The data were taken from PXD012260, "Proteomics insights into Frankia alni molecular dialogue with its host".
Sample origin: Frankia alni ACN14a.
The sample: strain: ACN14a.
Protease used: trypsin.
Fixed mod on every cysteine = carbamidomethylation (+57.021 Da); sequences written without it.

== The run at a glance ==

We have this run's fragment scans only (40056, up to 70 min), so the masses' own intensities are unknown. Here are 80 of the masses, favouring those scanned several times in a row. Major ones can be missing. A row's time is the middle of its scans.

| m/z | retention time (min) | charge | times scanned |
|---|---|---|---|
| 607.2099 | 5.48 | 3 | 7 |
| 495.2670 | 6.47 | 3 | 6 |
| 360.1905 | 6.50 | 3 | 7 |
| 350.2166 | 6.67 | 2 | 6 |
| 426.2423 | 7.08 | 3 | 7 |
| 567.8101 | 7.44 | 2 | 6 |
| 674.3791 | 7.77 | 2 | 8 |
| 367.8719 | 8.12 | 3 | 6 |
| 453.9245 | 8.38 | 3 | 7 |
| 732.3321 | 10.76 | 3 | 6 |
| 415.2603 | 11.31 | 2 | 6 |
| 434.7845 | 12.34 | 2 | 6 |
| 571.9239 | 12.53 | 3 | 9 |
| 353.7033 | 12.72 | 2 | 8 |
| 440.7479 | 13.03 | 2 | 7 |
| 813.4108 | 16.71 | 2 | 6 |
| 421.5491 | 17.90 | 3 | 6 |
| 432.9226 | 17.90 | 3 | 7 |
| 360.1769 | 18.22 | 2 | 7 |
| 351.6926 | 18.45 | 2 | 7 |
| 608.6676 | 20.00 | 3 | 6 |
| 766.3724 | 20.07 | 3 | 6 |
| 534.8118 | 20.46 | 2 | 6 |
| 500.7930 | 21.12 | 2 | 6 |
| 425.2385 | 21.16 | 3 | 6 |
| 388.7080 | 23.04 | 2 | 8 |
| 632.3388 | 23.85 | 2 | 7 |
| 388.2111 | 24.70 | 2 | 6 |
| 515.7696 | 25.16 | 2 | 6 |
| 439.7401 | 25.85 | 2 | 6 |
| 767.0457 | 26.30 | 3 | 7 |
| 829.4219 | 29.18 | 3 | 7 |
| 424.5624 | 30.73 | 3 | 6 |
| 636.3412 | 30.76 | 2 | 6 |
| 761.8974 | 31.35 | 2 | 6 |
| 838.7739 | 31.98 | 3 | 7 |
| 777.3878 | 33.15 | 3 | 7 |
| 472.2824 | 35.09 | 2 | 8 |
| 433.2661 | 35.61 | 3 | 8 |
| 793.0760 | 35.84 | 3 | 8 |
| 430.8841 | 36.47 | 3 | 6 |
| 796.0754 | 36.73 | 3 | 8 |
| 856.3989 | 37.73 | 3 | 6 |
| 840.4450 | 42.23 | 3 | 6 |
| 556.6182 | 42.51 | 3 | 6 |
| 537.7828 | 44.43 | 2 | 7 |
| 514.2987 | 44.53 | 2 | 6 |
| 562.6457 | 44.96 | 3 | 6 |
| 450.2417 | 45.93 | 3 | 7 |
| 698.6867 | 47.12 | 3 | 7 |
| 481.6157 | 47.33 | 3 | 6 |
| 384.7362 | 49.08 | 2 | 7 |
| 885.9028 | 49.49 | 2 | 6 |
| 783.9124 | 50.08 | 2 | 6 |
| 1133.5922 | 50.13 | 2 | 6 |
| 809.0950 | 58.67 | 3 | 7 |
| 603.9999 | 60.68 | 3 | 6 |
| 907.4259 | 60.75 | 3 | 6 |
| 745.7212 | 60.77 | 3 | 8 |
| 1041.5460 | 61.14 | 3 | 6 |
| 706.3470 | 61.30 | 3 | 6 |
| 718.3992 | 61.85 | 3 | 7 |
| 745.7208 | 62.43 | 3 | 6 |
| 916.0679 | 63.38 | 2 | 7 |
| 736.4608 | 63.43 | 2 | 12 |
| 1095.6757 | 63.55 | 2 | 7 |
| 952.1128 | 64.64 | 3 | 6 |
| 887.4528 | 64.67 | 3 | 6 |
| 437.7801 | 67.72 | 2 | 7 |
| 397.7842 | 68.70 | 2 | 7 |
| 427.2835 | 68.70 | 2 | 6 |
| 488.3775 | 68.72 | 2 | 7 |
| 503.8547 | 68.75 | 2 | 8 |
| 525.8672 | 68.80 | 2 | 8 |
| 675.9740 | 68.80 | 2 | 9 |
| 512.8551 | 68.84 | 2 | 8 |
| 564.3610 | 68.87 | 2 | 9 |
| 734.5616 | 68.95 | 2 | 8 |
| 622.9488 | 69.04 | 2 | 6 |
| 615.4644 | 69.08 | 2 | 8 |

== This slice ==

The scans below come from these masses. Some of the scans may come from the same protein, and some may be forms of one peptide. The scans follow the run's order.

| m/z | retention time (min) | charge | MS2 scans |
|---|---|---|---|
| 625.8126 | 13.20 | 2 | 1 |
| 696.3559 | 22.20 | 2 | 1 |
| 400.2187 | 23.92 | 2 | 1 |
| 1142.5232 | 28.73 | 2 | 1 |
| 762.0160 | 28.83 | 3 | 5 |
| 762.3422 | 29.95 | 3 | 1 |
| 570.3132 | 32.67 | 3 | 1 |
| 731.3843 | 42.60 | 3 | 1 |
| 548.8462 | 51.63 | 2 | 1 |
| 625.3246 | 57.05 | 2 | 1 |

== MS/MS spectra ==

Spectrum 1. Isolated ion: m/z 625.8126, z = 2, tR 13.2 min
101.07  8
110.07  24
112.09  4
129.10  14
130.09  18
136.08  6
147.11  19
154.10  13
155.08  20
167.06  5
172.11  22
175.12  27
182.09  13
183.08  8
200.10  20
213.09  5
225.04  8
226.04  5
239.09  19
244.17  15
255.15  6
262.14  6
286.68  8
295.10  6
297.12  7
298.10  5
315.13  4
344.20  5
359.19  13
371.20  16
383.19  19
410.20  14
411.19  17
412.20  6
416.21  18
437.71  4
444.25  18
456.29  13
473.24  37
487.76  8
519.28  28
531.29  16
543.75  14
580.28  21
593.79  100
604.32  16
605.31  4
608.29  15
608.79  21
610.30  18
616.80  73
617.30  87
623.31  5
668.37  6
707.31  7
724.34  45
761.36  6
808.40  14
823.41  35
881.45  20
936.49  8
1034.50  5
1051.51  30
Interpreted peaks:
y1 +K 147.11
y2 +D 262.14
y3 +P 359.19
y4 +G 416.21
y5 +G 473.24
y6 +H 610.30
y7 +N 724.34
y8 +V 823.41
y8++ 412.20
y9 +L 936.49
y10 +D 1051.51
b2 +QA 200.10
b3 +D 315.13
y1-H2O 129.10
y1-NH3 130.09
y7-NH3 707.31
y10-NH3 1034.50
b2-H2O 182.09
b2-NH3 183.08
b3-H2O 297.12
b3-NH3 298.10
b4-H2O 410.20
b4-NH3 411.19
b6-H2O 623.31
b7-NH3 761.36
b9-H2O++ 437.71
b11-H2O++ 543.75
a1 101.07
a2 172.11
precursor-H2O++ 616.80
precursor-NH3++ 617.30
internal GP 155.08
internal PD 213.09
imm. H 110.07
What it could be:
1. QADLVNHGGPDK - 99%

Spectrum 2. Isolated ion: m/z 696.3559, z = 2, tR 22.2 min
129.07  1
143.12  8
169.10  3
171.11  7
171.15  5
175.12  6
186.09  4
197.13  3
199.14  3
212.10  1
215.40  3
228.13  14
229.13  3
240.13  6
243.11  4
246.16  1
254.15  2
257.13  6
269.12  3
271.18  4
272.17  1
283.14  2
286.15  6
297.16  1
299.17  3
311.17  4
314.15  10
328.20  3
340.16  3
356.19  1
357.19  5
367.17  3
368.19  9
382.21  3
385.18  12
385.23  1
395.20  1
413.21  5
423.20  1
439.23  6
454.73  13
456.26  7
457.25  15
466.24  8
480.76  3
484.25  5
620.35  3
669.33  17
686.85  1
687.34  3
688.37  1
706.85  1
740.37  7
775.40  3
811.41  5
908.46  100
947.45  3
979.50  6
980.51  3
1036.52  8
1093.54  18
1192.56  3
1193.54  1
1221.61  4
Interpreted peaks:
y1 +R 175.12
y2 +P 272.17
y5 +AGG 457.25
y7 +PD 669.33
y8 +A 740.37
y9 +A 811.41
y10 +P 908.46
y10++ 454.73
y11 +A 979.50
y12 +G 1036.52
y13 +G 1093.54
b2 +AV 171.11
b3 +G 228.13
b4 +A 299.17
b5 +G 356.19
b6 +G 413.21
b7 +A 484.25
b6-H2O 395.20
b7-H2O 466.24
a2 143.12
a4 271.18
a5 328.20
a7 456.26
precursor-H2O++ 687.34
internal GA 129.07
internal AP 169.10
internal GAG 186.09
internal GGP 212.10
internal APA 240.13
internal GAGG 243.11
internal AGGA 257.13
internal GGAP 283.14
internal GAPA 297.16
internal APAA 311.17
What it could be:
1. AVGAGGAPAAPDAGGPR - 99%

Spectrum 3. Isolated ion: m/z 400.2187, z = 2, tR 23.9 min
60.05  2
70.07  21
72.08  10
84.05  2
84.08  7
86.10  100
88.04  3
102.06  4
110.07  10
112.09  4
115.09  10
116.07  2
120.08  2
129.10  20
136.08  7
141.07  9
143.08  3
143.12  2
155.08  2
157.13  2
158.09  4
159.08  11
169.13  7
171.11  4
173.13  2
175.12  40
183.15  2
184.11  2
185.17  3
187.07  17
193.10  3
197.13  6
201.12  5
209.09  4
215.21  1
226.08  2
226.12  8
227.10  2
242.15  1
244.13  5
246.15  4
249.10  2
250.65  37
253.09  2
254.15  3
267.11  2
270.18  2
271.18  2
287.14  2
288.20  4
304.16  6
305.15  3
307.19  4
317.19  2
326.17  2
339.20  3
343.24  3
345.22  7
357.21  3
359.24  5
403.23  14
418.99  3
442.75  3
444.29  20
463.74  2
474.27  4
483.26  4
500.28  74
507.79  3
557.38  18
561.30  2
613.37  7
Interpreted peaks:
y1 +R 175.12
y2 +E 304.16
y3 +V 403.23
y4 +P 500.28
y4++ 250.65
y5 +L 613.37
y5++ 307.19
b2 +AD 187.07
y1-NH3 158.09
y2-NH3 287.14
y4-NH3 483.26
a2 159.08
internal PV-CO 169.13
internal PV 197.13
internal DLP 326.17
imm. P 70.07
imm. V 72.08
imm. E-H2O 84.05
imm. L/I 86.10
imm. D 88.04
imm. E 102.06
imm. R-NH3 112.09
What it could be:
1. ADLPVER - 99%

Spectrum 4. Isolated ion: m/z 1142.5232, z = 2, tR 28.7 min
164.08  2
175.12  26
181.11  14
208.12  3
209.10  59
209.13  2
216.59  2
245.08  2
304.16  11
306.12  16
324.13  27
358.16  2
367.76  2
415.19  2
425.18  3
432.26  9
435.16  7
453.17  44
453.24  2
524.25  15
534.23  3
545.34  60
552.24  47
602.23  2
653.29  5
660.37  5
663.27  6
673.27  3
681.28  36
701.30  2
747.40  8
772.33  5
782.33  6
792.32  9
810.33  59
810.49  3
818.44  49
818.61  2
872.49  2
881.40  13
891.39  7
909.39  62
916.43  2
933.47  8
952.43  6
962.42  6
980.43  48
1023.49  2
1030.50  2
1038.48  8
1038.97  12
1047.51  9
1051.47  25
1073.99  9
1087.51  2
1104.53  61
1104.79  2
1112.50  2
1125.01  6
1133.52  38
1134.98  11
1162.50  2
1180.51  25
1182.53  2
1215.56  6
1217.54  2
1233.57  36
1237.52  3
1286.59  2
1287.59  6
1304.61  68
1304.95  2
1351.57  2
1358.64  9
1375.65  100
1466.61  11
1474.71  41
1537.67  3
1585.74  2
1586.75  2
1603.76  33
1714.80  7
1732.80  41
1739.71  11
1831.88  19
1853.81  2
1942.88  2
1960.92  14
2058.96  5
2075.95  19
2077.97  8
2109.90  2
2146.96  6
Interpreted peaks:
y1 +R 175.12
y2 +E 304.16
y3 +K 432.26
y4 +L 545.34
y5 +D 660.37
y6 +S 747.40
y7 +A 818.44
y8 +D 933.47
y9 +N 1047.51
y10 +G 1104.53
y11 +E 1233.57
y12 +A 1304.61
y13 +A 1375.65
y14 +V 1474.71
y15 +E 1603.76
y16 +E 1732.80
y17 +V 1831.88
y17++ 916.43
y18 +E 1960.92
y19 +D 2075.95
y19++ 1038.48
y20 +A 2146.96
y20++ 1073.99
b2 +HA 209.10
b3 +D 324.13
b4 +E 453.17
b5 +V 552.24
b6 +E 681.28
b7 +E 810.33
b8 +V 909.39
b9 +A 980.43
b10 +A 1051.47
b11 +E 1180.51
b12 +G 1237.52
b13 +N 1351.57
b14 +D 1466.61
b17 +ASD 1739.71
y11-H2O 1215.56
y12-H2O 1286.59
y12-NH3 1287.59
y15-H2O 1585.74
y16-H2O 1714.80
y18-H2O 1942.88
b3-H2O 306.12
b4-H2O 435.16
b5-H2O 534.23
b6-H2O 663.27
b7-H2O 792.32
b8-H2O 891.39
b9-H2O 962.42
b11-H2O 1162.50
a2 181.11
a4 425.18
a5 524.25
a6 653.29
a7 782.33
a8 881.40
a9 952.43
precursor-H2O++ 1133.52
internal DE 245.08
internal EVE 358.16
y15-H2O iso1 1586.75
What it could be:
1. HADEVEEVAAEGNDASDLKER - 99%

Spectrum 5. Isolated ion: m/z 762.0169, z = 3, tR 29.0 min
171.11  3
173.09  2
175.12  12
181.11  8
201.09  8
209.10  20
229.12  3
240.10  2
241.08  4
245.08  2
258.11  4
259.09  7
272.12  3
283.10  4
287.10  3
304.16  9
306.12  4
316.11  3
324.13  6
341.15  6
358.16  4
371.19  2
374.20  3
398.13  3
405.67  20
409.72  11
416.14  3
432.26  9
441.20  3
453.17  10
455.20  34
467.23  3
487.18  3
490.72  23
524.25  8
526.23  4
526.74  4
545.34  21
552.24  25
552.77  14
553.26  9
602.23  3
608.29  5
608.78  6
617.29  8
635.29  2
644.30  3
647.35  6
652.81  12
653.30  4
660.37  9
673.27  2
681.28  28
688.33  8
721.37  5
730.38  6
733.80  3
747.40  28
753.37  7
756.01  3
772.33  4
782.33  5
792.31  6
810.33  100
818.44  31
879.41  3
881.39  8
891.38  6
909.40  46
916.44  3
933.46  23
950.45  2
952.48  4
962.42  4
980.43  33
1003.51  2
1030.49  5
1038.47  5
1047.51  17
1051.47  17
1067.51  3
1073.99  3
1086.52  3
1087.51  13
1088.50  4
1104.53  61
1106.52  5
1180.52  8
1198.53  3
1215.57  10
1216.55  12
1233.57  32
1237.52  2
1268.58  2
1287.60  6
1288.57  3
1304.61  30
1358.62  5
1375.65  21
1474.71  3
The same neutral mass as scan 4, at another charge and at about the same time. Recurring here: scan 4's y10, y11, y12, y13, y14, y17++, y19++ and y20++.
Interpreted peaks:
y1 +R 175.12
y2 +E 304.16
y3 +K 432.26
y4 +L 545.34
y5 +D 660.37
y6 +S 747.40
y6++ 374.20
y7 +A 818.44
y7++ 409.72
y8 +D 933.46
y8++ 467.23
y9 +N 1047.51
y9++ 524.25
y10 +G 1104.53
y10++ 552.77
y11 +E 1233.57
y11++ 617.29
y12 +A 1304.61
y12++ 652.81
y13 +A 1375.65
y13++ 688.33
y14 +V 1474.71
y17++ +VEE 916.44
y19++ +DE 1038.47
y20++ +A 1073.99
b2 +HA 209.10
b3 +D 324.13
b4 +E 453.17
b5 +V 552.24
b6 +E 681.28
b6++ 341.15
b7 +E 810.33
b7++ 405.67
b8 +V 909.40
b8++ 455.20
b9 +A 980.43
b9++ 490.72
b10 +A 1051.47
b10++ 526.23
b11 +E 1180.52
b12 +G 1237.52
b14++ +ND 733.80
y6-NH3 730.38
y9-NH3 1030.49
y10-H2O 1086.52
y10-NH3 1087.51
y11-H2O 1215.57
y11-NH3 1216.55
y11-H2O++ 608.29
y11-NH3++ 608.78
y12-NH3 1287.60
y12-NH3++ 644.30
y13-NH3 1358.62
b3-H2O 306.12
b7-H2O 792.31
b8-H2O 891.38
b9-H2O 962.42
a2 181.11
a7 782.33
precursor-H2O+++ 756.01
internal VA 171.11
internal AE-CO 173.09
internal AE 201.09
internal EV 229.12
internal AEG-H2O 240.10
internal EE-H2O 241.08
internal DE 245.08
internal AEG 258.11
internal EE 259.09
internal AAE 272.12
internal GND 287.10
internal ADE 316.11
internal EVE 358.16
internal EVAA 371.19
internal EGND 416.14
b10++ iso1 526.74
What it could be:
1. HADEVEEVAAEGNDASDLKER - 99%

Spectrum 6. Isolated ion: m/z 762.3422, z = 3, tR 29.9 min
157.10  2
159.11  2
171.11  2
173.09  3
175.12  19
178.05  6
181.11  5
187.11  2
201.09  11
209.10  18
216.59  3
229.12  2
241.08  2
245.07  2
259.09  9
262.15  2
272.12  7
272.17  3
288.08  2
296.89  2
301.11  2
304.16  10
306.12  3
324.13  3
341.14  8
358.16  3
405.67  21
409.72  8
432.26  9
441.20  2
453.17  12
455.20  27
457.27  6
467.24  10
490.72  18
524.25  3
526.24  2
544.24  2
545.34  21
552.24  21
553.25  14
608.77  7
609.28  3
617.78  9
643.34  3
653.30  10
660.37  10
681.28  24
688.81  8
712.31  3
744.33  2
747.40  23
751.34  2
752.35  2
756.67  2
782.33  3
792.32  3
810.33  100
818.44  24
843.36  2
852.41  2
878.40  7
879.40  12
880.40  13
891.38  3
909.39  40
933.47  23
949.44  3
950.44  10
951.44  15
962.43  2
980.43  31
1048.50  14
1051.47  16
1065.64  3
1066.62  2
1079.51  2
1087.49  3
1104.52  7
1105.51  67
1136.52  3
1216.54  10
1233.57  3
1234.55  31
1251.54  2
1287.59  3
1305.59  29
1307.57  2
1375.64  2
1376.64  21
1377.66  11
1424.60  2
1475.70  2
Relative to scan 4, this peptide measures about 0.97 Da heavier. Shared peaks include that scan's y1, y2, y3, y4, y5, y6, y7 and y8. Shifted by that mass: that scan's y9 to 1048.50, y10 to 1105.51, y11 to 1234.55, y12 to 1305.59, y13 to 1376.64.
Interpreted peaks:
y1 +R 175.12
y2 +E 304.16
y3 +K 432.26
y4 +L 545.34
y5 +D 660.37
y6 +S 747.40
y7 +A 818.44
y7++ 409.72
y8 +D 933.47
y8++ 467.24
y9 +N(+0.98) 1048.50
y10 +G 1105.51
y10++ 553.25
y11 +E 1234.55
y11++ 617.78
y12 +A 1305.59
y12++ 653.30
y13 +A 1376.64
y13++ 688.81
y14 +V 1475.70
b2 +HA 209.10
b3 +D 324.13
b4 +E 453.17
b5 +V 552.24
b6 +E 681.28
b6++ 341.14
b7 +E 810.33
b7++ 405.67
b8 +V 909.39
b8++ 455.20
b9 +A 980.43
b9++ 490.72
b10 +A 1051.47
b10++ 526.24
y5-NH3 643.34
y10-H2O 1087.49
y11-H2O 1216.54
y11-H2O++ 608.77
y12-H2O 1287.59
b3-H2O 306.12
b7-H2O 792.32
b8-H2O 891.38
b9-H2O 962.43
a2 181.11
a5 524.25
a7 782.33
precursor-NH3+++ 756.67
internal VA 171.11
internal AE-CO 173.09
internal AE 201.09
internal EV 229.12
internal EE-H2O 241.08
internal EE 259.09
internal AAE 272.12
internal GN(+0.98)D 288.08
internal EVE 358.16
What it could be:
1. HADEVEEVAAEGN(+0.98)DASDLKER - 99%

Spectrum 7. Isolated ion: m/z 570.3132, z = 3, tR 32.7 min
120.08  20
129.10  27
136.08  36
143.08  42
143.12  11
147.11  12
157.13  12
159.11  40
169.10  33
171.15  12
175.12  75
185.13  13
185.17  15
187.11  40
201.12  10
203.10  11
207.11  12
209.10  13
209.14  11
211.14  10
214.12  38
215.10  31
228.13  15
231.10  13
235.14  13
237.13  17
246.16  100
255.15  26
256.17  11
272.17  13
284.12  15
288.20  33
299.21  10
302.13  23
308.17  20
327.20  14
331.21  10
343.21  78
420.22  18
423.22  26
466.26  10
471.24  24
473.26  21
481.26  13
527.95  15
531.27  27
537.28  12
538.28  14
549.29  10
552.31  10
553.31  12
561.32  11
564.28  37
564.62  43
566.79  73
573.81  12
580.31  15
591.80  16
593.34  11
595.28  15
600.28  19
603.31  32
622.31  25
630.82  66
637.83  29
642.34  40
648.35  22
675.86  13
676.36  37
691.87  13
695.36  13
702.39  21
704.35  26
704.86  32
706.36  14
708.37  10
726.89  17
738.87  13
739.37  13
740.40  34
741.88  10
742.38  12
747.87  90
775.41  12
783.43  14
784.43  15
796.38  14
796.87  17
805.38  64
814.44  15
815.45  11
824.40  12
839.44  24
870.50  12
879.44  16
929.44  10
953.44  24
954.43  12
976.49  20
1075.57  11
Interpreted peaks:
y1 +R 175.12
y2 +A 246.16
y5 +LED 603.31
y7 +HV 839.44
y7++ 420.22
y8 +H 976.49
y9 +V 1075.57
y9++ 538.28
y10++ +A 573.81
y11++ +H 642.34
y12++ +V 691.87
b2 +AA 143.08
b3 +A 214.12
b4 +L 327.20
b9 870.50
y14-NH3++ 775.41
a4 299.21
internal AAL 256.17
internal VHA 308.17
internal VHHV 473.26
What it could be:
1. AAALVHAVHHVLEDAR - 99%

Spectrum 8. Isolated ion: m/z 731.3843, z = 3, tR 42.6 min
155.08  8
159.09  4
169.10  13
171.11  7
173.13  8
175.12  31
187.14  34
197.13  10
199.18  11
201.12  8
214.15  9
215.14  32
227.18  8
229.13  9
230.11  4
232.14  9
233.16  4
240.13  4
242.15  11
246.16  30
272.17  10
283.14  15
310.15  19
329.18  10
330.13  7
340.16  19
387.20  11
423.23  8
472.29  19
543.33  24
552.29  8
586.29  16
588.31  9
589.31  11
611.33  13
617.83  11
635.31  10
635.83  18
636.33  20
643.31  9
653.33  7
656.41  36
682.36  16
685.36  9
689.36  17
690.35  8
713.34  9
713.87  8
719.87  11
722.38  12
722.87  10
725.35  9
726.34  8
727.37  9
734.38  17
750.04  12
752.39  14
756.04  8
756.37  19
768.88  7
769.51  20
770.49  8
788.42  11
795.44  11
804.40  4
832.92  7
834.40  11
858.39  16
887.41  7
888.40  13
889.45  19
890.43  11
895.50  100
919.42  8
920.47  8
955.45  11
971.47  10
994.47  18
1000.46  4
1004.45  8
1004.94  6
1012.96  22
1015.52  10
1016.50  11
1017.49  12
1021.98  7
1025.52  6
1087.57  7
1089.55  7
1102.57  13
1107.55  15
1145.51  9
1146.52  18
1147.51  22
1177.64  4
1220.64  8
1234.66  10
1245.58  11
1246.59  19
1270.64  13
Interpreted peaks:
y1 +R 175.12
y2 +A 246.16
y5 +HLD 611.33
y6 +A 682.36
y7 +L 795.44
y9 +GY 1015.52
y10 +S 1102.57
y12 +PA 1270.64
y12++ 635.83
y14++ +PA 719.87
b3 +ATH 310.15
b4 +I 423.23
b5 +E 552.29
b6 +T 653.33
b7 +V 752.39
b9 +PA 920.47
b12++ +PAS 588.31
y2-NH3 229.13
b2-H2O 155.08
b6-H2O 635.31
b7-H2O 734.38
internal APA 240.13
y12++ iso1 636.33
What it could be:
1. ATHIETVPAPASGYLAHLDAR as its M+2 isotope - 99%

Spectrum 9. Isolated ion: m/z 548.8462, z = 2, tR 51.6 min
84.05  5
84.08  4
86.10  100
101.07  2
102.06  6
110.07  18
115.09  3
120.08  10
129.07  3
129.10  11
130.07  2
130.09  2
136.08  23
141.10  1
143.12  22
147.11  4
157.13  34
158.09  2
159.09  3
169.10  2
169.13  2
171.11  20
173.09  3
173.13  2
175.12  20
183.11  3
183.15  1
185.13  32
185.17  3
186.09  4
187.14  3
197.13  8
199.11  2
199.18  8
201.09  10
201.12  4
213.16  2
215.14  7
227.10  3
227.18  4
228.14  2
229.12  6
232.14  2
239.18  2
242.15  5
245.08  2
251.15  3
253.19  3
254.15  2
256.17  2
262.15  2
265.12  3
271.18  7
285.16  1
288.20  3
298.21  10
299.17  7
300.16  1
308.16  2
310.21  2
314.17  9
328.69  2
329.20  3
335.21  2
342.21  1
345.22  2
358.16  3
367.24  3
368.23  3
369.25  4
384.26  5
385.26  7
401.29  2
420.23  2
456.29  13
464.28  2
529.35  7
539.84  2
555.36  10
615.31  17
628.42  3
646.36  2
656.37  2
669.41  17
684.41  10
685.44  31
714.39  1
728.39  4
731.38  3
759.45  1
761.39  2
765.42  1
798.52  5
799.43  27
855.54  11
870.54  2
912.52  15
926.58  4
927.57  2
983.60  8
Interpreted peaks:
y1 +R 175.12
y2 +L 288.20
y3 +L 401.29
y4 +Q 529.35
y5 +V 628.42
y6 +G 685.44
y7 +L 798.52
y8 +G 855.54
y9 +A 926.58
y10 +G 983.60
b2 +LG 171.11
b3 +A 242.15
b4 +G 299.17
y1-NH3 158.09
y2-NH3 271.18
y3-NH3 384.26
a2 143.12
precursor-H2O++ 539.84
internal GAG 186.09
internal GLG 228.14
internal GVQ 285.16
imm. Q-NH3 84.05
imm. L/I 86.10
imm. Q 101.07
What it could be:
1. LGAGLGVQLLR - 99%
Another precursor seems to contribute: ALLDEVAPLR (2+, m/z 548.82): b2 185.13, b3 298.21, y3 385.26, y4 456.29, y5 555.36, y6 684.41, y7 799.43, y8 912.52

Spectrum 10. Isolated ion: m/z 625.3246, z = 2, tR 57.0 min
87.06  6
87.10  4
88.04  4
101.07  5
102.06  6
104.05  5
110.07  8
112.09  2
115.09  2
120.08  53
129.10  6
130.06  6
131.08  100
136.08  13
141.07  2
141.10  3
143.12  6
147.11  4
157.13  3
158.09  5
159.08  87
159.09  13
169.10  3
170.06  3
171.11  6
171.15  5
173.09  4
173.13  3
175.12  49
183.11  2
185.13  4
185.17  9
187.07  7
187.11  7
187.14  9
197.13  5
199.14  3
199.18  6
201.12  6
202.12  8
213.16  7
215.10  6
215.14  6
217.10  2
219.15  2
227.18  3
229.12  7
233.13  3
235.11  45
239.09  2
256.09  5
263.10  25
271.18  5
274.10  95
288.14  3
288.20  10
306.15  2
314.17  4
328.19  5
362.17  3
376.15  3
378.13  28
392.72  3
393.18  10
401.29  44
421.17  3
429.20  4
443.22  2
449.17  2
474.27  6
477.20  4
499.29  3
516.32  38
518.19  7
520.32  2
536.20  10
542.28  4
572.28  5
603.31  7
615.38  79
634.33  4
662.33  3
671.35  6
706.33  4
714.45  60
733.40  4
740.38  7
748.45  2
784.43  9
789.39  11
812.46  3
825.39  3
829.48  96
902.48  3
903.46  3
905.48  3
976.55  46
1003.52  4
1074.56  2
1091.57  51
Interpreted peaks:
y1 +R 175.12
y2 +I 288.20
y3 +L 401.29
y4 +D 516.32
y5 +V 615.38
y6 +V 714.45
y7 +D 829.48
y8 +F 976.55
y9 +D 1091.57
b2 +SA 159.08
b3 +D 274.10
b4 +F 421.17
b5 +D 536.20
y1-NH3 158.09
y2-NH3 271.18
y4-NH3 499.29
y7-NH3 812.46
b2-H2O 141.07
b3-H2O 256.09
b5-H2O 518.19
a2 131.08
a4 393.18
internal VV-CO 171.15
internal AD 187.07
internal DV-CO 187.11
internal VV 199.14
internal LI-CO 199.18
internal DL-CO 201.12
internal DV 215.10
internal LI 227.18
internal DL 229.12
internal DF-CO 235.11
internal DF 263.10
internal DVV 314.17
internal VDL 328.19
internal FDV 362.17
internal DFD 378.13
internal DVVD 429.20
internal ADFD 449.17
internal DFDV 477.20
imm. D 88.04
imm. R-NH3 112.09
imm. F 120.08
What it could be:
1. SADFDVVDLIR - 99%

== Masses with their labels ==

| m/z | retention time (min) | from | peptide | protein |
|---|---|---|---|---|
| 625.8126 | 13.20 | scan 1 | QADLVNHGGPDK | MOSC domain-containing protein (Q0RJK6) |
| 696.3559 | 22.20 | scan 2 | AVGAGGAPAAPDAGGPR | deoA |
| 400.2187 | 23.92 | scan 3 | ADLPVER | deoA |
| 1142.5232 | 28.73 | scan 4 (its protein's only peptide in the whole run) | HADEVEEVAAEGNDASDLKER | pup (rests on one peptide) |
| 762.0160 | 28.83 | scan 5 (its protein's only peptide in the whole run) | HADEVEEVAAEGNDASDLKER | pup (rests on one peptide) |
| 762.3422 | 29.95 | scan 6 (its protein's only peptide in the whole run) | HADEVEEVAAEGN(+0.98)DASDLKER | pup (rests on one peptide) |
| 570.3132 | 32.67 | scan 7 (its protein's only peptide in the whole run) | AAALVHAVHHVLEDAR | Pyruvate dehydrogenase (Q0RH70) (rests on one peptide) |
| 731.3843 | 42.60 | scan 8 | ATHIETVPAPASGYLAHLDAR as its M+2 isotope | deoA |
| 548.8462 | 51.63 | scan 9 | LGAGLGVQLLR | Beta-lactamase (Q0RBR2) |
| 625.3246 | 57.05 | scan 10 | SADFDVVDLIR | deoA |

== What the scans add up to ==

- Scans 2, 3, 8 and 10: 4 peptides of Thymidine phosphorylase (deoA, Q0RRG3). These scans cover residues 2-12, 136-142, 292-308 and 344-364 of its 447 residues.